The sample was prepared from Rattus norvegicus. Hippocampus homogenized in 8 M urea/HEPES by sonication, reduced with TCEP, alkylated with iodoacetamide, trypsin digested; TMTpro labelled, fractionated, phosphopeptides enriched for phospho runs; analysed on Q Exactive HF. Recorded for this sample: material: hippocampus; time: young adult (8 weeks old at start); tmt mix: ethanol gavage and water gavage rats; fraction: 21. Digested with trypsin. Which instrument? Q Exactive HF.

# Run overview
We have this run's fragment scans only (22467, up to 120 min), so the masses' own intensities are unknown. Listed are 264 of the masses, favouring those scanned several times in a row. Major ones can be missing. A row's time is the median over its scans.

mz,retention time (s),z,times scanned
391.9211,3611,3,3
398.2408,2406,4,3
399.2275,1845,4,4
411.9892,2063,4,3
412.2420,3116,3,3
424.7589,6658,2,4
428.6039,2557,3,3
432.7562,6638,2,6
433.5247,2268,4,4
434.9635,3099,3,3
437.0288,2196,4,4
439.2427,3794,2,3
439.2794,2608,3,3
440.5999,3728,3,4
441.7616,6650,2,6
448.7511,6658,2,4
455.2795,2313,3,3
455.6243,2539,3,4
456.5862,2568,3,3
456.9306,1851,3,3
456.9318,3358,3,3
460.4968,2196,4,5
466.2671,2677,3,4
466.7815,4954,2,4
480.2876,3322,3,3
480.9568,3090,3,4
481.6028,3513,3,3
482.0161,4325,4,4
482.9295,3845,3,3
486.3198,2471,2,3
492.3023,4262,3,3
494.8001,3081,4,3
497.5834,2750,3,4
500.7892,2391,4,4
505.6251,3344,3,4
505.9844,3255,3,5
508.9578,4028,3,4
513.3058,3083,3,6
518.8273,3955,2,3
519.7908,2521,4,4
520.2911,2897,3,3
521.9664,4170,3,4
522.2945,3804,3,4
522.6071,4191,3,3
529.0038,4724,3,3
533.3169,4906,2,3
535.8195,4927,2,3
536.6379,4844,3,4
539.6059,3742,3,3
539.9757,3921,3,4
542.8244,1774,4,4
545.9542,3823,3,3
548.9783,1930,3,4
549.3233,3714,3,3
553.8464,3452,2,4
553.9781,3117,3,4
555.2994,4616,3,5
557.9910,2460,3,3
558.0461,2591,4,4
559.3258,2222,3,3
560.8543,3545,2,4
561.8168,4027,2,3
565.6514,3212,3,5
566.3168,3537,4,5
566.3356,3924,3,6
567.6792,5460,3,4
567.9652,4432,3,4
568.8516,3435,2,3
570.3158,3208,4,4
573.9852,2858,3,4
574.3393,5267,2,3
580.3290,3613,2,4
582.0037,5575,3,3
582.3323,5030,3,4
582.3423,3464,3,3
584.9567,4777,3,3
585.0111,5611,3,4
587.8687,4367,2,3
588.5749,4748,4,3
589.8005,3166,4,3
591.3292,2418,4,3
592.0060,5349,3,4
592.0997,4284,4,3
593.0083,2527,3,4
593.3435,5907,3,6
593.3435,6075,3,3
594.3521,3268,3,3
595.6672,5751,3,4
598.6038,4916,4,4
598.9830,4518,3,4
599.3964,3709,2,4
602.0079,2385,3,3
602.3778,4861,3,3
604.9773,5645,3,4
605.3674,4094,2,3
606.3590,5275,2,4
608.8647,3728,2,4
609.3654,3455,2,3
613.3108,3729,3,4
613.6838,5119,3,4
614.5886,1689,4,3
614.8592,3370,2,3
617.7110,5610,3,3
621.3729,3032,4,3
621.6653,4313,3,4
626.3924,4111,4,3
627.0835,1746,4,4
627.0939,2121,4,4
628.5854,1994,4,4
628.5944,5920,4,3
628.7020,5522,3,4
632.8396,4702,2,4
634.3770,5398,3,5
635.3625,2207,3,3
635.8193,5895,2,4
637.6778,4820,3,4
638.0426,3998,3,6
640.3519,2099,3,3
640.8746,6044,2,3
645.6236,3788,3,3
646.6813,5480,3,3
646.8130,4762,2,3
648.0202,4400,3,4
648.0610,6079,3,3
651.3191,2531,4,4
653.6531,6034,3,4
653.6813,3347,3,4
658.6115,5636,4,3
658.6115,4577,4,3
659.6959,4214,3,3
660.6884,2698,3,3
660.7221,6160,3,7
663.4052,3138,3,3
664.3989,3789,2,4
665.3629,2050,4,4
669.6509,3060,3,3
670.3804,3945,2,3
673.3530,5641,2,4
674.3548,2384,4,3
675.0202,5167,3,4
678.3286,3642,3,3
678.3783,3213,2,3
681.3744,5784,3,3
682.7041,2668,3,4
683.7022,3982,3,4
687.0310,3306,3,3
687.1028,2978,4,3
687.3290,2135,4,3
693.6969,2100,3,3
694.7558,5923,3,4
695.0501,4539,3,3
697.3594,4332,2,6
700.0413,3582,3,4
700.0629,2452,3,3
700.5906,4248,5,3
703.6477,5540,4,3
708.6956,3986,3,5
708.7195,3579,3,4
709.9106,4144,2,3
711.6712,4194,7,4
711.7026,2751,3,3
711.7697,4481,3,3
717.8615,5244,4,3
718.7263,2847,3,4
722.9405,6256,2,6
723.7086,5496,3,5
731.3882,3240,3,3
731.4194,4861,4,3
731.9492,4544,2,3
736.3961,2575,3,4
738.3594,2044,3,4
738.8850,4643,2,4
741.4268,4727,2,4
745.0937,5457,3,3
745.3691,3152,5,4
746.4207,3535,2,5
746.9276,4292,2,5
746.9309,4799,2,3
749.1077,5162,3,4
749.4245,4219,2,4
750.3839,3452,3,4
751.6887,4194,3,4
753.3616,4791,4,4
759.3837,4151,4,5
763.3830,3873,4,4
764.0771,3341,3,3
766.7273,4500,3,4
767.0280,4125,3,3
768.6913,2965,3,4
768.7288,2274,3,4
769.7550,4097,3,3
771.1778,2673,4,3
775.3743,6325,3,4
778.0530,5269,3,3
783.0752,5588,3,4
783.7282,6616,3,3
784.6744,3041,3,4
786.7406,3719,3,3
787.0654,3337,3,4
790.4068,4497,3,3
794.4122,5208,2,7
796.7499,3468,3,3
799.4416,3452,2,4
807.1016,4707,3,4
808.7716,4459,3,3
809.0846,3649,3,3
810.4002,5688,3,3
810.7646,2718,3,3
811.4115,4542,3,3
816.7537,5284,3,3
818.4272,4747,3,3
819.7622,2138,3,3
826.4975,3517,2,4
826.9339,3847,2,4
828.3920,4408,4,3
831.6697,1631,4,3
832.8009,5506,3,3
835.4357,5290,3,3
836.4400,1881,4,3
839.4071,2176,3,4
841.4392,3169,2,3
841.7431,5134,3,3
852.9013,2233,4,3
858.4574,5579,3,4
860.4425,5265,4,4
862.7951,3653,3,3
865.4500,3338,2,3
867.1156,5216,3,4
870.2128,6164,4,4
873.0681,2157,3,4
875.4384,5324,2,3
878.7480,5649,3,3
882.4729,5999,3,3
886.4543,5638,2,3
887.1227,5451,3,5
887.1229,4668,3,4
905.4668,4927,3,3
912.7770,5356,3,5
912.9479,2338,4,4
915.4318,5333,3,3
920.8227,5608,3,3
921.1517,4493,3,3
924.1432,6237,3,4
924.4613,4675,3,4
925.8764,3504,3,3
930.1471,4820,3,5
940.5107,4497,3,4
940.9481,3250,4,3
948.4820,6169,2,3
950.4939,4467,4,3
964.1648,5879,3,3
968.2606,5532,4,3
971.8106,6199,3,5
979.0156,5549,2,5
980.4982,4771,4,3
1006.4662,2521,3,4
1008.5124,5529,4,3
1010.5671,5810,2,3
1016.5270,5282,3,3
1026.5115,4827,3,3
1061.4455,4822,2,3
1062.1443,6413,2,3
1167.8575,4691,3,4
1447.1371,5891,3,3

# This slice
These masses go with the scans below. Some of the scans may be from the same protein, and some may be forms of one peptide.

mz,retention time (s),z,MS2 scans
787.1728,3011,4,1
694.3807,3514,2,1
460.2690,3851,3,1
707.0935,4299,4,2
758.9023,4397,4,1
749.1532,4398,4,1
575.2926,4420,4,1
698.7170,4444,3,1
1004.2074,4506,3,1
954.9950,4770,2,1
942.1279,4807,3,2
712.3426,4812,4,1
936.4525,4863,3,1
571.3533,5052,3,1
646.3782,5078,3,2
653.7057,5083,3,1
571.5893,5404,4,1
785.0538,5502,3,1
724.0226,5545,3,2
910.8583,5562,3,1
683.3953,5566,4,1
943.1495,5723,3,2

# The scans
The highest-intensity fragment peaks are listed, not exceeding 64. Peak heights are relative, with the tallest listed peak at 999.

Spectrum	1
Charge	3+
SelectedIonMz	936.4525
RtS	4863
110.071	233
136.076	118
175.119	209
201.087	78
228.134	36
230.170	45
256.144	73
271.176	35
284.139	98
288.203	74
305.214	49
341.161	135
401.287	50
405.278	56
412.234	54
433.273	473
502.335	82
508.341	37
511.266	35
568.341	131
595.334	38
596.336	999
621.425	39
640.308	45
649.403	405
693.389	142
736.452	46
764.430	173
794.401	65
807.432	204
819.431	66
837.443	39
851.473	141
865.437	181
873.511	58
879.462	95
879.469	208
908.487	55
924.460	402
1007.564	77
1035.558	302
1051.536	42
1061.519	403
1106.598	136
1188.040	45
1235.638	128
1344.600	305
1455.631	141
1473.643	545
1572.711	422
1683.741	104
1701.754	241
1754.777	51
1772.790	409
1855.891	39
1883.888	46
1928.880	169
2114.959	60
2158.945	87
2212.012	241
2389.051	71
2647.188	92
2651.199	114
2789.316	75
Sequences that fit:
1. (+304.21)-QYPWGVAEVEN(-17.03)GEHC(+57.02)DFTILR (0.70)
Protein: Septin-7 (Septin7, Q9WVC0), if the peptide is right
Fragment annotation:
ion	m/z
y1 +R	175.119
y2 +L	288.203
y3 +I	401.287
y4 +T	502.335
y5 +F	649.403
y6 +D	764.430
y7 +C(+57.02)	924.460
y8 +H	1061.519
y11 +N(-17.03)GE	1344.600
y12 +E	1473.643
y13 +V	1572.711
y14 +E	1701.754
y15 +A	1772.790
y17 +GV	1928.880
y18 +W	2114.959
y19 +P	2212.012
y20++ +Y	1188.040
b1 +(+304.21)-Q	433.273
b2 +Y	596.336
b3 +P	693.389
b4 +W	879.469
b6 +GV	1035.558
b7 +A	1106.598
b8 +E	1235.638
b14	1883.888
b16 +C(+57.02)D	2158.945
y2-NH3	271.176
y12-H2O	1455.631
y14-H2O	1683.741
y15-H2O	1754.777
b18-H2O	2389.051
a1	405.278
a2	568.341
a4	851.473
a6	1007.564
a14	1855.891
int(AE)	201.087
int(GVA)	228.134
int(PW-CO)	256.144
int(PW)	284.139
int(PWG)	341.161
int(PWGVA)	511.266
int(PWGVAE)	640.308
immonium H	110.071
immonium Y	136.076
tag ion	305.214

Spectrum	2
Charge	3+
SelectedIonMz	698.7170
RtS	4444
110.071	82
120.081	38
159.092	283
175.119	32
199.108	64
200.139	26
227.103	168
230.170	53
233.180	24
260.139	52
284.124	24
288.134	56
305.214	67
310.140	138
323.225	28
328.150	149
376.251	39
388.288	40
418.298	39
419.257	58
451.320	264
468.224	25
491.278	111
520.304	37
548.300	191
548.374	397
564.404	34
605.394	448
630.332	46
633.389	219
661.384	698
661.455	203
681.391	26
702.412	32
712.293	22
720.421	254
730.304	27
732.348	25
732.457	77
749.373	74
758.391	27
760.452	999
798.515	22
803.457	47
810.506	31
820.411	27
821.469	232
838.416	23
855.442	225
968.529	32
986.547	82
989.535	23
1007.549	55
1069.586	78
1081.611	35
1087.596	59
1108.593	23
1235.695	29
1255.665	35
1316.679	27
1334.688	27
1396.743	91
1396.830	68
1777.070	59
Sequences that fit:
1. (+304.21)-ADGIVPETWTDGPK(+304.21) (0.99)
Protein: Large ribosomal subunit protein uL24m (Mrpl24, Q66H47)
Fragment annotation:
ion	m/z
y1 +K(+304.21)	451.320
y2 +P	548.374
y3 +G	605.394
y4 +D	720.421
y5 +T	821.469
y6 +W	1007.549
y7 +T	1108.593
y9 +PE	1334.688
b1 +(+304.21)-A	376.251
b2 +D	491.278
b3 +G	548.300
b4 +I	661.384
b5 +V	760.452
b7 +PE	986.547
b8 +T	1087.596
y4-H2O	702.412
y5-H2O	803.457
y6-H2O	989.535
y9-H2O	1316.679
b7-H2O	968.529
b8-H2O	1069.586
b9-H2O	1255.665
a3	520.304
a4	633.389
a5	732.457
int(PE-CO)	199.108
int(PE)	227.103
int(TW-CO)	260.139
int(TW)	288.134
int(PET-H2O)	310.140
int(PET)	328.150
int(PETWTD)	730.304
immonium W	159.092
tag ion	305.214

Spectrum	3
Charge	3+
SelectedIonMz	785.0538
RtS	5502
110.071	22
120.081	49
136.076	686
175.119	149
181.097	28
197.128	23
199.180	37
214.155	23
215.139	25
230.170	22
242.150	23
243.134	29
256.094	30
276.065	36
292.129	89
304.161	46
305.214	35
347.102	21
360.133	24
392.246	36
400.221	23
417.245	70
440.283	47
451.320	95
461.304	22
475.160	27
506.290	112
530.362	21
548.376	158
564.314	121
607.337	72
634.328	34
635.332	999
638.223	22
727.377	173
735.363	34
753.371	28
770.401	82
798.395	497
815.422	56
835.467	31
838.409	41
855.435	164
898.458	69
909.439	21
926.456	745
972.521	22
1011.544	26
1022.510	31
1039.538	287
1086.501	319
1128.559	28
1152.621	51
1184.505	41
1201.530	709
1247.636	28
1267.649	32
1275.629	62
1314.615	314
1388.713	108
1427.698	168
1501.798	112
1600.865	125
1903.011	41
Sequences that fit:
1. (+304.21)-SNEYQLIDC(+57.02)AQYFLER (0.99)
Protein: Guanine nucleotide-binding protein G(olf) subunit alpha (Gnal, P38406)
Fragment annotation:
ion	m/z
y1 +R	175.119
y2 +E	304.161
y3 +L	417.245
y4 +F	564.314
y5 +Y	727.377
y6 +Q	855.435
y8 +C(+57.02)A	1086.501
y9 +D	1201.530
y10 +I	1314.615
b1 +(+304.21)-S	392.246
b2 +N	506.290
b3 +E	635.332
b4 +Y	798.395
b5 +Q	926.456
b6 +L	1039.538
b7 +I	1152.621
b8 +D	1267.649
y3-NH3	400.221
y6-NH3	838.409
y9-NH3	1184.505
b6-NH3	1022.510
a3	607.337
a4	770.401
a5	898.458
a6	1011.544
int(QL-CO)	214.155
int(LE-CO)	215.139
int(QL)	242.150
int(LE)	243.134
int(DC(+57.02))	276.065
int(YQ)	292.129
int(DC(+57.02)A)	347.102
int(C(+57.02)AQ)	360.133
int(DC(+57.02)AQ)	475.160
immonium F	120.081
immonium Y	136.076
tag ion	305.214

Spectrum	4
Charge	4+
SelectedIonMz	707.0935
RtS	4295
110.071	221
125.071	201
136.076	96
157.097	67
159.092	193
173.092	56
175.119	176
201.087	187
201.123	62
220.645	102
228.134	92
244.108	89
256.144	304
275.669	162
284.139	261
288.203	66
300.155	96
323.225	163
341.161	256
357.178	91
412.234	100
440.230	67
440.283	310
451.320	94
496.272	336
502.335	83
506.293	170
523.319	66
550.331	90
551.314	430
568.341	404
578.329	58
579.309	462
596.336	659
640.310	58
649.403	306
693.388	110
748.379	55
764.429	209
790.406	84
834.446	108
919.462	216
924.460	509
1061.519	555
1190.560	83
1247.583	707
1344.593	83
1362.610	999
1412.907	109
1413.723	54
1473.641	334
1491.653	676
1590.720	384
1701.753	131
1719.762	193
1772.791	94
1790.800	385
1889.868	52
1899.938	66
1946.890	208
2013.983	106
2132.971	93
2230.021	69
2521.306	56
Sequences that fit:
1. (+304.21)-QYPWGVAEVEN(+0.98)GEHC(+57.02)DFTILR (0.99)
Protein: Septin-7 (Septin7, Q9WVC0)
Fragment annotation:
ion	m/z
y1 +R	175.119
y2 +L	288.203
y4 +TI	502.335
y5 +F	649.403
y6 +D	764.429
y7 +C(+57.02)	924.460
y8 +H	1061.519
y9 +E	1190.560
y10 +G	1247.583
y11 +N(+0.98)	1362.610
y12 +E	1491.653
y13 +V	1590.720
y14 +E	1719.762
y15 +A	1790.800
y16 +V	1889.868
y17 +G	1946.890
y18 +W	2132.971
y19 +P	2230.021
b2 +(+304.21)-QY	596.336
b3 +P	693.388
y11-H2O	1344.593
y12-H2O	1473.641
y14-H2O	1701.753
y15-H2O	1772.791
b2-H2O	578.329
b2-NH3	579.309
b5-NH3	919.462
a2	568.341
int(GV)	157.097
int(AE-CO)	173.092
int(AE)	201.087
int(GVA)	228.134
int(WG)	244.108
int(PW-CO)	256.144
int(PW)	284.139
int(VAE)	300.155
int(PWG)	341.161
int(GVAE)	357.178
int(PWGV)	440.230
int(PWGVAE)	640.310
immonium H	110.071
immonium Y	136.076
immonium W	159.092

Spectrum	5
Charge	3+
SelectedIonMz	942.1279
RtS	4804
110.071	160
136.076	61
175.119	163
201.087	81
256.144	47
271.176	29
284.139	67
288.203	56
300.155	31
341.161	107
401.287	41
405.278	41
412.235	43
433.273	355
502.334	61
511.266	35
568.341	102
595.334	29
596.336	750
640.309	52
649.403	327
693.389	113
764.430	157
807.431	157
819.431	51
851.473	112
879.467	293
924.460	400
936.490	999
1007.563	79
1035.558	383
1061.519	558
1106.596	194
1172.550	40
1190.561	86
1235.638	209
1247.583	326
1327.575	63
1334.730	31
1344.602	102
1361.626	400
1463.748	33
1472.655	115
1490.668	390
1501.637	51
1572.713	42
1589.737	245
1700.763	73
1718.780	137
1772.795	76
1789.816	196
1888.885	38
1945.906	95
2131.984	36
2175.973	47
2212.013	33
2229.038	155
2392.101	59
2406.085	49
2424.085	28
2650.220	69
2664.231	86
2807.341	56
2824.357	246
Against scan 4, the neutral mass is about 0.98 Da lighter. Shared peaks include that scan's y2, y4, y5, y6, y7, y8, y9 and y10. Moved by the same mass: scan 4's y11 to 1361.626, y12 to 1490.668, y13 to 1589.737, y14 to 1718.780, y15 to 1789.816.
Sequences that fit:
1. (+304.21)-QYPWGVAEVENGEHC(+57.02)DFTILR (0.99)
Protein: Septin-7 (Septin7, Q9WVC0)
Fragment annotation:
ion	m/z
y1 +R	175.119
y2 +L	288.203
y3 +I	401.287
y4 +T	502.334
y5 +F	649.403
y6 +D	764.430
y7 +C(+57.02)	924.460
y8 +H	1061.519
y9 +E	1190.561
y10 +G	1247.583
y11 +N	1361.626
y12 +E	1490.668
y13 +V	1589.737
y14 +E	1718.780
y15 +A	1789.816
y16 +V	1888.885
y17 +G	1945.906
y18 +W	2131.984
y19 +P	2229.038
y20 +Y	2392.101
b1 +(+304.21)-Q	433.273
b2 +Y	596.336
b3 +P	693.389
b4 +W	879.467
b5 +G	936.490
b6 +V	1035.558
b7 +A	1106.596
b8 +E	1235.638
b10 +VE	1463.748
b16	2175.973
b18 +FT	2424.085
y2-NH3	271.176
y9-H2O	1172.550
y11-NH3	1344.602
y12-H2O	1472.655
y13-NH3	1572.713
y14-H2O	1700.763
y15-NH3	1772.795
y19-NH3	2212.013
b18-H2O	2406.085
a1	405.278
a2	568.341
a4	851.473
a6	1007.563
p	2824.357
int(AE)	201.087
int(PW-CO)	256.144
int(PW)	284.139
int(VAE)	300.155
int(PWG)	341.161
int(PWGVA)	511.266
int(PWGVAE)	640.309
immonium H	110.071
immonium Y	136.076

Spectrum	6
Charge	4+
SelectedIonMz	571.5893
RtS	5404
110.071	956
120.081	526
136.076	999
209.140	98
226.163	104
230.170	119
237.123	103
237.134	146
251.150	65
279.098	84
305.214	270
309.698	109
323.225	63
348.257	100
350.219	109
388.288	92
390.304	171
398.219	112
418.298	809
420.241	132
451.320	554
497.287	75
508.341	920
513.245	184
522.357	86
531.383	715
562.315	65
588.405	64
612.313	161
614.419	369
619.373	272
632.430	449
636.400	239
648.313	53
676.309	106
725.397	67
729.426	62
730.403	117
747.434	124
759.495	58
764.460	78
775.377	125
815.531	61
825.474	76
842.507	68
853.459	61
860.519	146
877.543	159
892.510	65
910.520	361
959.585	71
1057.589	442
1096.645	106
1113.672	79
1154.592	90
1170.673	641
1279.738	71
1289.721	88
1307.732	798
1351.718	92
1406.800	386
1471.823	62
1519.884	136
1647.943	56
Sequences that fit:
1. (+304.21)-ILTYDFIHVIQQGK(+304.21) (0.99)
Protein: Phosphatidylinositol 4,5-bisphosphate 3-kinase catalytic subunit beta isoform (Pik3cb, A6I2C5)
Fragment annotation:
ion	m/z
y1 +K(+304.21)	451.320
y1++	226.163
y2 +G	508.341
y3 +Q	636.400
y4 +Q	764.460
y5 +I	877.543
y7 +HV	1113.672
b1 +(+304.21)-I	418.298
b2 +L	531.383
b3 +T	632.430
b5 +YD	910.520
b6 +F	1057.589
b7 +I	1170.673
b8 +H	1307.732
b9 +V	1406.800
b10 +I	1519.884
b11 +Q	1647.943
y3-NH3	619.373
y4-NH3	747.434
y5-NH3	860.519
y6-NH3	959.585
y7-NH3	1096.645
y10-NH3	1471.823
b3-H2O	614.419
b5-H2O	892.510
b8-H2O	1289.721
a1	390.304
a8	1279.738
int(HV-CO)	209.140
int(HV)	237.134
int(IH)	251.150
int(YD)	279.098
int(IHV)	350.219
int(FIH)	398.219
int(FIHV)	497.287
int(DFIH)	513.245
immonium H	110.071
immonium F	120.081
immonium Y	136.076
tag ion	305.214

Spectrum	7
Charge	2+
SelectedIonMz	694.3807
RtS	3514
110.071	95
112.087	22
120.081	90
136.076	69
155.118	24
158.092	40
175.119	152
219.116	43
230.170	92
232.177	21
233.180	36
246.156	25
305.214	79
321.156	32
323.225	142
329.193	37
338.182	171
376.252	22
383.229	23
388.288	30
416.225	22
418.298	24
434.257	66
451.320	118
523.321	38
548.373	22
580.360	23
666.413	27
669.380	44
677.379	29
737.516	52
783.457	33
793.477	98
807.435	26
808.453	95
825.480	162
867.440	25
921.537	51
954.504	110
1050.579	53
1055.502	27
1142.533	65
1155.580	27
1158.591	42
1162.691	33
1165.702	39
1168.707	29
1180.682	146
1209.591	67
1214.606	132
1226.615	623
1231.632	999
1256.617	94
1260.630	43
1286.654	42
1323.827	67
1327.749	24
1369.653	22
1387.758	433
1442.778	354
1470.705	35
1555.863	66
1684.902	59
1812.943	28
Sequences that fit:
1. (+304.21)-EFIVQEYR (0.99)
Protein: Melanoma-associated antigen E1 (Magee1, A1A5P9)
Fragment annotation:
ion	m/z
y1 +R	175.119
y2 +Y	338.182
y6	807.435
y7 +F	954.504
b1 +(+304.21)-E	434.257
b4 +FIV	793.477
b5 +Q	921.537
b6 +E	1050.579
y1-NH3	158.092
y2-NH3	321.156
a3	666.413
p	1387.758
immonium R-NH3	112.087
immonium F	120.081
immonium Y	136.076
tag ion	305.214

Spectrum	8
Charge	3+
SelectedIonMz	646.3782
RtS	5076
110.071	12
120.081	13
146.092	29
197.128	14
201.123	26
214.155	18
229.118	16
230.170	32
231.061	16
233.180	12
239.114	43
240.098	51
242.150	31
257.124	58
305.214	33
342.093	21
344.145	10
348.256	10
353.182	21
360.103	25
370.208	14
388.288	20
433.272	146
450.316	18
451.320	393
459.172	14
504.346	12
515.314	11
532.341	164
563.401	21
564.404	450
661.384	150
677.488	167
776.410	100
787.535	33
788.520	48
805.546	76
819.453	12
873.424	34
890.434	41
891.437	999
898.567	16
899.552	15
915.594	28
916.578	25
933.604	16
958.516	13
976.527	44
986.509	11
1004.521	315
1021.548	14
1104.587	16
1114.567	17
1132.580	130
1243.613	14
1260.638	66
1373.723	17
Sequences that fit:
1. (+304.21)-QVEDDIQQLLK(+304.21) (0.99)
Protein: 26S proteasome regulatory subunit 7 (Psmc2, Q63347)
Fragment annotation:
ion	m/z
y1 +K(+304.21)	451.320
y2 +L	564.404
y3 +L	677.488
y4 +Q	805.546
y5 +Q	933.604
b1 +(+304.21)-Q	433.272
b2 +V	532.341
b3 +E	661.384
b4 +D	776.410
b5 +D	891.437
b6 +I	1004.521
b7 +Q	1132.580
b8 +Q	1260.638
b9 +L	1373.723
y4-H2O	787.535
y4-NH3	788.520
y5-NH3	916.578
b2-NH3	515.314
b5-H2O	873.424
b6-H2O	986.509
b7-H2O	1114.567
b8-NH3	1243.613
a2	504.346
a6	976.527
a7	1104.587
int(VE-CO)	201.123
int(IQ-CO)	214.155
int(VE)	229.118
int(DD)	231.061
int(IQ)	242.150
int(QQ)	257.124
int(EDD-H2O)	342.093
int(VED)	344.145
int(EDD)	360.103
int(IQQ)	370.208
int(VEDD)	459.172
tag ion	305.214

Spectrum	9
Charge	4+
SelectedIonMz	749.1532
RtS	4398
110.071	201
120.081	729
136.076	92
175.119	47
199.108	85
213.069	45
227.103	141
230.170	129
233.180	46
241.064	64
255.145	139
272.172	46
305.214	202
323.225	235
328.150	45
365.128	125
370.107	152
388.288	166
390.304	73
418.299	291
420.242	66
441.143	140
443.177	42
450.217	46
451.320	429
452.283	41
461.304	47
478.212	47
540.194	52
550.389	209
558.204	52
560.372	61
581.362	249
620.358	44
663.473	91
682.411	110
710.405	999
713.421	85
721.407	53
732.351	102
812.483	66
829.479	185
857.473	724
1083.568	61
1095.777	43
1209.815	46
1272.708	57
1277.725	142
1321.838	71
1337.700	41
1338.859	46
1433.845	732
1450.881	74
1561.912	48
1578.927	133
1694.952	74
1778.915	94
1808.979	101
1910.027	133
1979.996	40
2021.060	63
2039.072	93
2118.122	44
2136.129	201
Sequences that fit: unknown

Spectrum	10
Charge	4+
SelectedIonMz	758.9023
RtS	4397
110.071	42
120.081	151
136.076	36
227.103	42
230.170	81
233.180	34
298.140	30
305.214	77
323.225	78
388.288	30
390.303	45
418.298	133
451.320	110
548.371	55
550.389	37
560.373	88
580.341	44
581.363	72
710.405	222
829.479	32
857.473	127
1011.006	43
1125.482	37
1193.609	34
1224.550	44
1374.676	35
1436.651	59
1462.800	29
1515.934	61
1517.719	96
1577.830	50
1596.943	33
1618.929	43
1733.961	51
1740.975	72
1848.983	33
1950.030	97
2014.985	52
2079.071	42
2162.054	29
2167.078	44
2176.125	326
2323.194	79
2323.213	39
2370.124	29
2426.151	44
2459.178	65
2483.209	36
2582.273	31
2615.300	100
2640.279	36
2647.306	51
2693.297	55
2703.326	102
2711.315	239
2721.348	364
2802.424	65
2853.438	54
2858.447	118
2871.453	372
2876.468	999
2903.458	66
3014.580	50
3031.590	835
Sequences that fit:
1. (+304.21)-IYEFPETDDEEENK(+304.21)LVK(+304.21) plus a sodium ion in place of a proton (+21.982 Da), site not determined (0.90)
Protein: Septin-7 (Septin7, Q9WVC0)
Fragment annotation:
ion	m/z
y1 +K(+304.21)	451.320
y2 +V	550.389
y8	1596.943
y9 +D(+21.98)	1733.961
y10 +D	1848.983
y11 +T	1950.030
y12 +E	2079.071
y13 +P	2176.125
y14 +F	2323.194
y16 +YE	2615.300
b1 +(+304.21)-I	418.298
b2 +Y	581.363
b3 +E	710.405
b4 +F	857.473
b9	1436.651
b14	2370.124
b15 +L	2483.209
b16 +V	2582.273
a1	390.303
a4	829.479
immonium F	120.081
immonium Y	136.076
tag ion	305.214

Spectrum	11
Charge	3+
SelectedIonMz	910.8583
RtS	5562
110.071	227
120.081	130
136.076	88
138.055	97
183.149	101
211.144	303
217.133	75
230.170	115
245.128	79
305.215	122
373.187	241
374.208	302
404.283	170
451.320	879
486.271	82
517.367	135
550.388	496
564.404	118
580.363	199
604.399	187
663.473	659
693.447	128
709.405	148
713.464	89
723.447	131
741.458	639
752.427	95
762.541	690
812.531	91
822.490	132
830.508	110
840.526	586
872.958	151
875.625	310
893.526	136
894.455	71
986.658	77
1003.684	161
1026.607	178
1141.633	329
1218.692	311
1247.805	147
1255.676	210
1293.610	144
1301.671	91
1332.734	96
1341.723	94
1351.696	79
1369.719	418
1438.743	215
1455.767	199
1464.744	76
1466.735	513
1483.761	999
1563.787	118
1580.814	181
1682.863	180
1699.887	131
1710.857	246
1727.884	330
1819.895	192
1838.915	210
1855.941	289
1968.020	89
Sequences that fit:
1. (+304.21)-VISHVWDNNNPFQIVLVK(+304.21) (0.99)
Protein: Phosphatidylinositol 4,5-bisphosphate 3-kinase catalytic subunit beta isoform (Pik3cb, A6I2C5)
Fragment annotation:
ion	m/z
y1 +K(+304.21)	451.320
y2 +V	550.388
y3 +L	663.473
y4 +V	762.541
y5 +I	875.625
y6 +Q	1003.684
y8 +PF	1247.805
b1 +(+304.21)-V	404.283
b2 +I	517.367
b3 +S	604.399
b4 +H	741.458
b5 +V	840.526
b6 +W	1026.607
b7 +D	1141.633
b8 +N	1255.676
b9 +N	1369.719
b10 +N	1483.761
b11 +P	1580.814
b12 +F	1727.884
b13 +Q	1855.941
y6-NH3	986.658
b4-H2O	723.447
b9-H2O	1351.696
b10-NH3	1466.735
b11-NH3	1563.787
b12-NH3	1710.857
b13-NH3	1838.915
a4	713.464
a5	812.531
a9	1341.723
a10	1455.767
a12	1699.887
int(PF-CO)	217.133
int(PF)	245.128
int(PFQ)	373.187
int(PFQI)	486.271
immonium H	110.071
immonium F	120.081
tag ion	305.215

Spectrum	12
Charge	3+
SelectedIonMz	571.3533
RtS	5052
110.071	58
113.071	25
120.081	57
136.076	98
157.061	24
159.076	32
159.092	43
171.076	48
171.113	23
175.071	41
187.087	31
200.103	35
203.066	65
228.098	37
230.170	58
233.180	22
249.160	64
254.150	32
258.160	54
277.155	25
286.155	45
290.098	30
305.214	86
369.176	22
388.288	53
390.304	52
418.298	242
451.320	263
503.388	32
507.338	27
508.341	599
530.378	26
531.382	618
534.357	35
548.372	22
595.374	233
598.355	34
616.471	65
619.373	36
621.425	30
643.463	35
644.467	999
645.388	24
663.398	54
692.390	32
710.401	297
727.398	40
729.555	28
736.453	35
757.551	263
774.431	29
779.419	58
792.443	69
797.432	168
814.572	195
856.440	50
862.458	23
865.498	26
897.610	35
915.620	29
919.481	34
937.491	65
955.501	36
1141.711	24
Sequences that fit:
1. (+304.21)-LLLLGTSN(+0.98)SGK(+304.21) (0.99)
Protein: Guanine nucleotide-binding protein G(z) subunit alpha (Gnaz, P19627)
Fragment annotation:
ion	m/z
y1 +K(+304.21)	451.320
y2 +G	508.341
y3 +S	595.374
y4 +N(+0.98)	710.401
y5 +S	797.432
y7 +GT	955.501
b1 +(+304.21)-L	418.298
b2 +L	531.382
b3 +L	644.467
b4 +L	757.551
b5 +G	814.572
b6 +T	915.620
y4-H2O	692.390
y5-H2O	779.419
y7-H2O	937.491
b6-H2O	897.610
a1	390.304
a2	503.388
a3	616.471
a4	729.555
int(GT)	159.076
int(LG)	171.113
int(SN(+0.98)-CO)	175.071
int(SN(+0.98))	203.066
int(SN(+0.98)S)	290.098
tag ion	305.214

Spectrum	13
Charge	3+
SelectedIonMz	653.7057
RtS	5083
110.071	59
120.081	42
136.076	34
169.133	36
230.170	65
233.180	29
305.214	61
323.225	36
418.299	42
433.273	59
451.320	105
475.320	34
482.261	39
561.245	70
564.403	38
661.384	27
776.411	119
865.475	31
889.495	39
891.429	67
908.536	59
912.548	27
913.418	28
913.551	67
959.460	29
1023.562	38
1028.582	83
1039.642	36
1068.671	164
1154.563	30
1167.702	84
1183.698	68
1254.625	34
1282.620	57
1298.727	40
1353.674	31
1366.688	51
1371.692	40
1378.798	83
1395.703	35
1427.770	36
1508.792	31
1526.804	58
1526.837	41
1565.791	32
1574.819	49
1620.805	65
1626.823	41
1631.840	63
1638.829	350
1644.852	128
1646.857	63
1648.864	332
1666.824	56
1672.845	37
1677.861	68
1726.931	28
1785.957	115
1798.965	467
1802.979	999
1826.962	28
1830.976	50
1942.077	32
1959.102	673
Sequences that fit:
1. (+304.21)-QVEDDIQQLLK(+304.21) with a sodium ion in place of a proton (+21.982 Da); the site is not settled (0.40)
Protein: 26S proteasome regulatory subunit 7 (Psmc2, Q63347), if the peptide is right
Fragment annotation:
ion	m/z
y1 +K(+304.21)	451.320
y2 +L	564.403
y7	1183.698
y8 +D	1298.727
y9 +E	1427.770
y10 +V	1526.837
b1 +(+304.21)-Q	433.273
b3 +VE	661.384
b4 +D	776.411
b5 +D(+21.98)	913.418
b7 +IQ	1154.563
b8 +Q	1282.620
b9 +L	1395.703
b10 +L	1508.792
a8	1254.625
p	1959.102
tag ion	305.214

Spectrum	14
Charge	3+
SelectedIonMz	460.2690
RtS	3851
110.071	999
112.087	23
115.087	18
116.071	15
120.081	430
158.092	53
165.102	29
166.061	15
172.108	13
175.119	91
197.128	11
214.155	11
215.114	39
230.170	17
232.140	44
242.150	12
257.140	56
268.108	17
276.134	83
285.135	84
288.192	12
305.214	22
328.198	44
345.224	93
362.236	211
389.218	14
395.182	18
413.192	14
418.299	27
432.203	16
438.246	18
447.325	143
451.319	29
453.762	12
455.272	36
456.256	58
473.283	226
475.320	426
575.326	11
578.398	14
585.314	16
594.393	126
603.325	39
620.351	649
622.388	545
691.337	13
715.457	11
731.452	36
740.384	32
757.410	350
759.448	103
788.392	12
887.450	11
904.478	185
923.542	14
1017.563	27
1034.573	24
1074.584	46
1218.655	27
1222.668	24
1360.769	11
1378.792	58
Sequences that fit:
1. (+304.21)-GIFHFQLGR (0.99)
Protein: RNA polymerase II subunit A C-terminal domain phosphatase (Ctdp1, A0A0G2K0J7)
Fragment annotation:
ion	m/z
y1 +R	175.119
y2 +G	232.140
y3 +L	345.224
y4 +Q	473.283
y5 +F	620.351
y6 +H	757.410
y7 +F	904.478
y8 +I	1017.563
b1 +(+304.21)-G	362.236
b2 +I	475.320
b3 +F	622.388
b4 +H	759.448
b5++ +F	453.762
b6 +Q	1034.573
y1-NH3	158.092
y2-NH3	215.114
y3-NH3	328.198
y4-H2O	455.272
y4-NH3	456.256
y5-NH3	603.325
y6-NH3	740.384
y7-NH3	887.450
a2	447.325
a3	594.393
a4	731.452
p	1378.792
int(QL-CO)	214.155
int(QL)	242.150
int(FH-CO)	257.140
int(FQ)	276.134
int(FH)	285.135
int(FQL)	389.218
int(HFQ)	413.192
int(FHF)	432.203
immonium H	110.071
immonium R-NH3	112.087
immonium F	120.081
tag ion	305.214

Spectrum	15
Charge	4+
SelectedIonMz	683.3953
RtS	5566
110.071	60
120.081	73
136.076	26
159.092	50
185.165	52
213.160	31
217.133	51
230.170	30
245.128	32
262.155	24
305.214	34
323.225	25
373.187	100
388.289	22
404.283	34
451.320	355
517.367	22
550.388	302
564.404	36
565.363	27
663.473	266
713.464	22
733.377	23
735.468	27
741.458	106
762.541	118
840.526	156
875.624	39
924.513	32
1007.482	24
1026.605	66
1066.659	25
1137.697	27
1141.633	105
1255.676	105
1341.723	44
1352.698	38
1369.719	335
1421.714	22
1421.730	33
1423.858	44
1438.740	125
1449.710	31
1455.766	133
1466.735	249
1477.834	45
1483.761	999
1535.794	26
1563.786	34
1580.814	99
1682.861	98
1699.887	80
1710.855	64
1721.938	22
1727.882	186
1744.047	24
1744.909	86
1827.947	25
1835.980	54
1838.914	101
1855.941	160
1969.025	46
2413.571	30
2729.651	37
Same neutral mass as scan 11, at another charge and at about the same time. Recurring here: that scan's b11, b12, b13, y1, y2, y3, y4 and y5.
Sequences that fit:
1. (+304.21)-VISHVWDNNNPFQIVLVK(+304.21) (0.99)
Protein: Phosphatidylinositol 4,5-bisphosphate 3-kinase catalytic subunit beta isoform (Pik3cb, A6I2C5)
Fragment annotation:
ion	m/z
y1 +K(+304.21)	451.320
y2 +V	550.388
y3 +L	663.473
y4 +V	762.541
y5 +I	875.624
b1 +(+304.21)-V	404.283
b2 +I	517.367
b4 +SH	741.458
b5 +V	840.526
b6 +W	1026.605
b7 +D	1141.633
b8 +N	1255.676
b9 +N	1369.719
b10 +N	1483.761
b11 +P	1580.814
b12 +F	1727.882
b13 +Q	1855.941
b14 +I	1969.025
b9-NH3	1352.698
b10-NH3	1466.735
b10-H2O++	733.377
b11-NH3	1563.786
b12-NH3	1710.855
b13-NH3	1838.914
a4	713.464
a9	1341.723
a10	1455.766
a12	1699.887
a13	1827.947
int(IV-CO)	185.165
int(IV)	213.160
int(PF-CO)	217.133
int(PF)	245.128
int(PFQ)	373.187
immonium H	110.071
immonium F	120.081
immonium W	159.092
tag ion	305.214

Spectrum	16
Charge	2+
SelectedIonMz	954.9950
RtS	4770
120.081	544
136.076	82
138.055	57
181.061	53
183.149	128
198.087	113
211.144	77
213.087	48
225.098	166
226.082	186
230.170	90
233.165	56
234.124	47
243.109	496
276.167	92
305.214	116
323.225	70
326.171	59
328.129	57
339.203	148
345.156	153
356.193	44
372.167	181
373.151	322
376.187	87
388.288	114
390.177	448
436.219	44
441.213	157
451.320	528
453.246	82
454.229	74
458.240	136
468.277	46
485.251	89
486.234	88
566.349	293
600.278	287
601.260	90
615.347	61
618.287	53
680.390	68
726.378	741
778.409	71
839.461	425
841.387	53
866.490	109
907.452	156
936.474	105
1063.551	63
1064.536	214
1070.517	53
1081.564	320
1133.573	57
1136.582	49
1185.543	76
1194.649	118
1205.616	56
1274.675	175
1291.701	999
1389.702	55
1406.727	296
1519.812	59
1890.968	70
Sequences that fit:
1. QNFIDPLQNLC(+57.02)DK(+304.21) (0.99)
Protein: Endophilin-A2 (Sh3gl1, O35964)
Fragment annotation:
ion	m/z
y1 +K(+304.21)	451.320
y2 +D	566.349
y3 +C(+57.02)	726.378
y4 +L	839.461
y6 +QN	1081.564
y7 +L	1194.649
y8 +P	1291.701
y9 +D	1406.727
y10 +I	1519.812
b2 +QN	243.109
b3 +F	390.177
b5 +ID	618.287
b9	1070.517
y5-NH3	936.474
y6-H2O	1063.551
y6-NH3	1064.536
y8-NH3	1274.675
y9-NH3	1389.702
b2-H2O	225.098
b2-NH3	226.082
b3-H2O	372.167
b3-NH3	373.151
b4-H2O	485.251
b4-NH3	486.234
b5-H2O	600.278
b5-NH3	601.260
int(PL-CO)	183.149
int(PL)	211.144
int(DP)	213.087
int(IDP)	326.171
int(PLQ)	339.203
int(LQN)	356.193
int(FID)	376.187
int(PLQN)	453.246
int(DPLQ)	454.229
immonium F	120.081
tag ion	305.214

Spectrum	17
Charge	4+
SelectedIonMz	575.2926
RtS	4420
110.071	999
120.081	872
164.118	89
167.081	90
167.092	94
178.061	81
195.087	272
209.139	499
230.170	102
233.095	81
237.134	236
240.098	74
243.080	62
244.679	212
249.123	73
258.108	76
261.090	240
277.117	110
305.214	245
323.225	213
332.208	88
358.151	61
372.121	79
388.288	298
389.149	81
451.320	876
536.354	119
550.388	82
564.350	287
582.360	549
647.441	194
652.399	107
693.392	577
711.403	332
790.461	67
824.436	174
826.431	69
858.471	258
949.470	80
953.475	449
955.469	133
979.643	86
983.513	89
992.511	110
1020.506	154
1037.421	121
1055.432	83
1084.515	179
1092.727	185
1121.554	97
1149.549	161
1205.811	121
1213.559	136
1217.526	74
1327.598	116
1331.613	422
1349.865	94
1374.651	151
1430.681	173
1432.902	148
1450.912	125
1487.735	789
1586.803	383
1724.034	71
Sequences that fit:
1. K(+304.21)MEMEMEQVFEMK(+304.21) (0.99)
Protein: Septin-7 (Septin7, Q9WVC0)
Fragment annotation:
ion	m/z
y1 +K(+304.21)	451.320
y2 +M	582.360
y3 +E	711.403
y4 +F	858.471
b2 +K(+304.21)M	564.350
b3 +E	693.392
b4 +M	824.436
b5 +E	953.475
b6 +M	1084.515
b7 +E	1213.559
a2	536.354
int(MEQ)	389.149
immonium F	120.081
tag ion	305.214

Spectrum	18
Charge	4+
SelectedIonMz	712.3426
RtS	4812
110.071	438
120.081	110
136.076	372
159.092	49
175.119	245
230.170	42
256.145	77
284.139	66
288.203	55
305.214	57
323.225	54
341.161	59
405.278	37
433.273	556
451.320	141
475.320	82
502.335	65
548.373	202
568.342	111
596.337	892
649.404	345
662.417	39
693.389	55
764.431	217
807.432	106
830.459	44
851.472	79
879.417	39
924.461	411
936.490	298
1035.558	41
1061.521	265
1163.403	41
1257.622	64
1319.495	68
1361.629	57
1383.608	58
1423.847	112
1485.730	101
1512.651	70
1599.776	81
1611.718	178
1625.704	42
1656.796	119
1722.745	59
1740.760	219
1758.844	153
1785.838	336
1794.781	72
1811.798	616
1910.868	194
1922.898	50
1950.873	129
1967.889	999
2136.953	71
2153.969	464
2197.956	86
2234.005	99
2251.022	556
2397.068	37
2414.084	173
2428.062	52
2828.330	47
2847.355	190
Against scan 5, the neutral mass is about 21.98 Da heavier. Recurring here: that scan's y1, y2, y4, y5, y6, y7, y8 and y11. Shifted by that mass: that scan's b10 to 1485.730, b16 to 2197.956, y12 to 1512.651, y13 to 1611.718, y14 to 1740.760.
Sequences that fit:
1. (+304.21)-QYPWGVAEVENGEHC(+57.02)DFTILR with a sodium ion in place of a proton (+21.982 Da) (unlocalised) (0.90)
Protein: Septin-7 (Septin7, Q9WVC0)
Fragment annotation:
ion	m/z
y1 +R	175.119
y2 +L	288.203
y4 +TI	502.335
y5 +F	649.404
y6 +D	764.431
y7 +C(+57.02)	924.461
y8 +H	1061.521
y11 +NGE	1361.629
y12 +E(+21.98)	1512.651
y13 +V	1611.718
y14 +E	1740.760
y15 +A	1811.798
y16 +V	1910.868
y17 +G	1967.889
y18 +W	2153.969
y19 +P	2251.022
y20 +Y	2414.084
b1 +(+304.21)-Q	433.273
b2 +Y	596.337
b3 +P	693.389
b5 +WG	936.490
b6 +V	1035.558
b10	1485.730
b11 +N	1599.776
b12 +G	1656.796
b13 +E	1785.838
b14 +H	1922.898
b16 +C(+57.02)D	2197.956
y14-H2O	1722.745
y15-NH3	1794.781
y17-NH3	1950.873
y18-NH3	2136.953
y19-NH3	2234.005
y20-NH3	2397.068
b18-H2O	2428.062
a1	405.278
a2	568.342
int(PW-CO)	256.145
int(PW)	284.139
int(PWG)	341.161
immonium H	110.071
immonium F	120.081
immonium Y	136.076
immonium W	159.092
tag ion	305.214

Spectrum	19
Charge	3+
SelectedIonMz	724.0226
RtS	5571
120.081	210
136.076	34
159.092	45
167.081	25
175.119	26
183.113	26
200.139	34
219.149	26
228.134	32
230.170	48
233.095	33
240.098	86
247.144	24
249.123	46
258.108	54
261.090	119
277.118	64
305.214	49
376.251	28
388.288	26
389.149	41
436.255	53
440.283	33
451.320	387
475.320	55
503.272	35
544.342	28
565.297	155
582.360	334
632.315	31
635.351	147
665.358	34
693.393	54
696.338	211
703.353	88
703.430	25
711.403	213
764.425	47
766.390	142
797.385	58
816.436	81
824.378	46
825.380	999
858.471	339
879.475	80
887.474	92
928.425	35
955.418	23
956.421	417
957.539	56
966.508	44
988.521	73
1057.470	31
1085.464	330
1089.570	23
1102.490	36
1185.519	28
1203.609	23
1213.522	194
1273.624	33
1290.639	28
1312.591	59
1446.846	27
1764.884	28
Compared with scan 17, the neutral mass is about 128.10 Da lighter. Recurring here: that scan's y1, y2, y3 and y4. Moved by the same mass: scan 17's b2 to 436.255 (b1 here), b3 to 565.297 (b2 here), b4 to 696.338 (b3 here), b5 to 825.380 (b4 here), b6 to 956.421 (b5 here).
Sequences that fit:
1. (+304.21)-MEMEMEQVFEMK(+304.21) (0.99)
Protein: Septin-7 (Septin7, Q9WVC0)
Fragment annotation:
ion	m/z
y1 +K(+304.21)	451.320
y2 +M	582.360
y3 +E	711.403
y4 +F	858.471
y5 +V	957.539
b1 +(+304.21)-M	436.255
b2 +E	565.297
b3 +M	696.338
b4 +E	825.380
b5 +M	956.421
b6 +E	1085.464
b7 +Q	1213.522
b8 +V	1312.591
y3-H2O	693.393
a4	797.385
a5	928.425
a6	1057.470
int(QV-CO)	200.139
int(VF-CO)	219.149
int(QV)	228.134
int(EM-CO)	233.095
int(EQ-H2O)	240.098
int(VF)	247.144
int(FE-CO)	249.123
int(EQ)	258.108
int(EM)	261.090
int(FE)	277.118
int(MEQ)	389.149
immonium F	120.081
tag ion	305.214

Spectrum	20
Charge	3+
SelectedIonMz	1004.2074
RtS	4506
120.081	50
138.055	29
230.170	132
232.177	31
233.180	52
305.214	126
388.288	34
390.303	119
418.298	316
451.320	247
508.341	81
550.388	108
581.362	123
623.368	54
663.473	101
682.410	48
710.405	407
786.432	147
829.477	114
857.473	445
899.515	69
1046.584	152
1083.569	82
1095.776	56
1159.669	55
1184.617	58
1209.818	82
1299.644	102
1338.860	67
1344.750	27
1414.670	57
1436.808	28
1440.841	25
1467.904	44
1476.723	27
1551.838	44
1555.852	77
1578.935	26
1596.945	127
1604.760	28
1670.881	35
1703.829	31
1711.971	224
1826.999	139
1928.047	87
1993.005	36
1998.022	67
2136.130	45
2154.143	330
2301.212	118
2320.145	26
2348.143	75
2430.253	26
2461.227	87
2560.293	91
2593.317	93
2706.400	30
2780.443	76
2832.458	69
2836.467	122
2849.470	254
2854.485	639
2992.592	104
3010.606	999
Relative to scan 10, this peptide measures about 21.98 Da lighter. The peaks in common include that scan's b1, b2, b3, b4, y1, y2 and y8. Moved by the same mass: that scan's b9 to 1414.670, b14 to 2348.143, b15 to 2461.227, b16 to 2560.293, y9 to 1711.971.
Sequences that fit:
1. (+304.21)-IYEFPETDDEEENK(+304.21)LVK(+304.21) (0.99)
Protein: Septin-7 (Septin7, Q9WVC0)
Fragment annotation:
ion	m/z
y1 +K(+304.21)	451.320
y2 +V	550.388
y3 +L	663.473
y4 +K(+304.21)	1095.776
y5 +N	1209.818
y6 +E	1338.860
y7 +E	1467.904
y8 +E	1596.945
y9 +D	1711.971
y10 +D	1826.999
y11 +T	1928.047
y13 +PE	2154.143
y14 +F	2301.212
y15 +E	2430.253
y16 +Y	2593.317
b1 +(+304.21)-I	418.298
b2 +Y	581.362
b3 +E	710.405
b4 +F	857.473
b6 +PE	1083.569
b7 +T	1184.617
b8 +D	1299.644
b9 +D	1414.670
b14	2348.143
b15 +L	2461.227
b16 +V	2560.293
y8-H2O	1578.935
y13-H2O	2136.130
a1	390.303
a3	682.410
a4	829.477
a14	2320.145
p	3010.606
immonium F	120.081
tag ion	305.214

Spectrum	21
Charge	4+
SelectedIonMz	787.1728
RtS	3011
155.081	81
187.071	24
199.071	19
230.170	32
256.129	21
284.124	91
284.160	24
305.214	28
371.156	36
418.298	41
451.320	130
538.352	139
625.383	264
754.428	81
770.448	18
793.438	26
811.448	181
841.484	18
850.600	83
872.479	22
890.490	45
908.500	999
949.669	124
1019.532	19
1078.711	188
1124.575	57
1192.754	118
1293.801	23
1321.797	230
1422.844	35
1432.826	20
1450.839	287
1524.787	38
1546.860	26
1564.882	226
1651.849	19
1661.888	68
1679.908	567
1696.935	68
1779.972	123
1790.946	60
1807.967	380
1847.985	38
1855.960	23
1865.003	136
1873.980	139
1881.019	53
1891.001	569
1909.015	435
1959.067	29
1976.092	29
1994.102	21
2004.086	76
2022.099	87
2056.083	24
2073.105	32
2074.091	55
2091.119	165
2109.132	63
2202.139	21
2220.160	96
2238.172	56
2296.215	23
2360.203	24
Sequences that fit:
1. (+304.21)-IK(+304.21)VENEENDQTLSEPGESSK(+304.21) (0.99)
Protein: Swi5-dependent recombination DNA repair protein 1 homolog (rCG_57555, A6JHR1)
Fragment annotation:
ion	m/z
y1 +K(+304.21)	451.320
y2 +S	538.352
y3 +S	625.383
y4 +E	754.428
y5 +G	811.448
y6 +P	908.500
y8 +SE	1124.575
b1 +(+304.21)-I	418.298
b2 +K(+304.21)	850.600
b3 +V	949.669
b4 +E	1078.711
b5 +N	1192.754
b6 +E	1321.797
b7 +E	1450.839
b8 +N	1564.882
b9 +D	1679.908
b10 +Q	1807.967
b11 +T	1909.015
b12 +L	2022.099
b13 +S	2109.132
b14 +E	2238.172
y5-H2O	793.438
y6-H2O	890.490
y7-H2O	1019.532
b7-H2O	1432.826
b8-H2O	1546.860
b9-H2O	1661.888
b10-NH3	1790.946
b11-H2O	1891.001
b12-H2O	2004.086
b13-H2O	2091.119
b14-H2O	2220.160
a6	1293.801
a7	1422.844
a10	1779.972
a11	1881.019
a12	1994.102
int(PG)	155.081
int(GE)	187.071
int(EPG)	284.124
int(SEPG)	371.156
tag ion	305.214

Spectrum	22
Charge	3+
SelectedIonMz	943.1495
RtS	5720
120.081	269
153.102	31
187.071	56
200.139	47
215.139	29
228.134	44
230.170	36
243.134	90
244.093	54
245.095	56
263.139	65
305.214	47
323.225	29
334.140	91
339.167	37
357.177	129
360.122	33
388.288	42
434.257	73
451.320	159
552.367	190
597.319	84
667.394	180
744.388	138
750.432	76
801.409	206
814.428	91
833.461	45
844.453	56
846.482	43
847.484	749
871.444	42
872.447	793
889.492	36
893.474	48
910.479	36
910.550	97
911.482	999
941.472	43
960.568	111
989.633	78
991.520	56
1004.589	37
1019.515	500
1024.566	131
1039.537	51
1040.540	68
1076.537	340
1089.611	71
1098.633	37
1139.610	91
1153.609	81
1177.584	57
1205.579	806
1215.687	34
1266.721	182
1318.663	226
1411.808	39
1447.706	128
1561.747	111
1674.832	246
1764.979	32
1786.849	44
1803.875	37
Sequences that fit:
1. (+304.21)-EYFGAFGEIENIELPM(+15.99)DTK(+304.21) (0.99)
Protein: Heterogeneous nuclear ribonucleoprotein D-like (Hnrnpdl, Q3SWU3)
Fragment annotation:
ion	m/z
y1 +K(+304.21)	451.320
y2 +T	552.367
y3 +D	667.394
y4 +M(+15.99)	814.428
y5 +P	911.482
y6 +L	1024.566
y7 +E	1153.609
b1 +(+304.21)-E	434.257
b2 +Y	597.319
b3 +F	744.388
b4 +G	801.409
b5 +A	872.447
b6 +F	1019.515
b7 +G	1076.537
b8 +E	1205.579
b9 +I	1318.663
b10 +E	1447.706
b11 +N	1561.747
b12 +I	1674.832
b13 +E	1803.875
y4-CH4SO	750.432
y5-CH4SO	847.484
y5-H2O	893.474
y6-CH4SO	960.568
y7-CH4SO	1089.611
b13-NH3	1786.849
a5	844.453
a6	991.520
a8	1177.584
int(GE)	187.071
int(NI-CO)	200.139
int(EI-CO)	215.139
int(NI)	228.134
int(EI)	243.134
int(EN)	244.093
int(PM(+15.99))	245.095
int(FGE)	334.140
int(IEN-H2O)	339.167
int(IEN)	357.177
int(PM(+15.99)D)	360.122
immonium F	120.081
tag ion	305.214

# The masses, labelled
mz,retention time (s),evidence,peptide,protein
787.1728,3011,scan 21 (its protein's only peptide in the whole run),(+304.21)-IK(+304.21)VENEENDQTLSEPGESSK(+304.21),Swi5-dependent recombination DNA repair protein 1 homolog (A6JHR1) (rests on one peptide)
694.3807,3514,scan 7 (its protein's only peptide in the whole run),(+304.21)-EFIVQEYR,Magee1 (rests on one peptide)
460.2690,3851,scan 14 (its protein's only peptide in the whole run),(+304.21)-GIFHFQLGR,Ctdp1 (rests on one peptide)
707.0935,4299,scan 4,(+304.21)-QYPWGVAEVEN(+0.98)GEHC(+57.02)DFTILR,Septin7
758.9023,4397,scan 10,(+304.21)-IYEFPETDDEEENK(+304.21)LVK(+304.21) with a sodium ion in place of a proton (+21.982 Da); the site is not settled,Septin7
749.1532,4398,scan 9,unknown,-
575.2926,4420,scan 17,K(+304.21)MEMEMEQVFEMK(+304.21),Septin7
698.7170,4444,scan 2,(+304.21)-ADGIVPETWTDGPK(+304.21),Mrpl24
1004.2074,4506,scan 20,(+304.21)-IYEFPETDDEEENK(+304.21)LVK(+304.21),Septin7
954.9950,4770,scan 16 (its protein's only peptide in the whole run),QNFIDPLQNLC(+57.02)DK(+304.21),Sh3gl1 (rests on one peptide)
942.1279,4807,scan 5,(+304.21)-QYPWGVAEVENGEHC(+57.02)DFTILR,Septin7
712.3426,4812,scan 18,"(+304.21)-QYPWGVAEVENGEHC(+57.02)DFTILR plus a sodium ion in place of a proton (+21.982 Da), site not determined",Septin7
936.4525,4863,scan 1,(+304.21)-QYPWGVAEVEN(-17.03)GEHC(+57.02)DFTILR (uncertain),"Septin7, if the peptide is right"
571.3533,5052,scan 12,(+304.21)-LLLLGTSN(+0.98)SGK(+304.21),Gnaz
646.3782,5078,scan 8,(+304.21)-QVEDDIQQLLK(+304.21),Psmc2
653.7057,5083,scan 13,(+304.21)-QVEDDIQQLLK(+304.21) with a sodium ion in place of a proton (+21.982 Da) (unlocalised) (only a guess),"Psmc2, if the peptide is right"
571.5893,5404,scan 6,(+304.21)-ILTYDFIHVIQQGK(+304.21),Pik3cb
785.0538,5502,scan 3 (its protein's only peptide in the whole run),(+304.21)-SNEYQLIDC(+57.02)AQYFLER,Gnal (rests on one peptide)
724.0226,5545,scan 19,(+304.21)-MEMEMEQVFEMK(+304.21),Septin7
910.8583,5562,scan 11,(+304.21)-VISHVWDNNNPFQIVLVK(+304.21),Pik3cb
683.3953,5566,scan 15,(+304.21)-VISHVWDNNNPFQIVLVK(+304.21),Pik3cb
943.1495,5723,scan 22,(+304.21)-EYFGAFGEIENIELPM(+15.99)DTK(+304.21),Hnrnpdl

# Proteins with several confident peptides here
- Scans 4, 5, 10, 17, 18, 19 and 20: 4 peptides of Septin-7 (Septin7, Q9WVC0). These scans cover residues 221-237, 265-285 and 351-363 of its 436 residues. Scan 1 may belong here too.
- Scans 6, 11 and 15: 2 peptides of Phosphatidylinositol 4,5-bisphosphate 3-kinase catalytic subunit beta isoform (Pik3cb, A6I2C5). These scans cover residues 322-339 and 959-972 of its 1070 residues.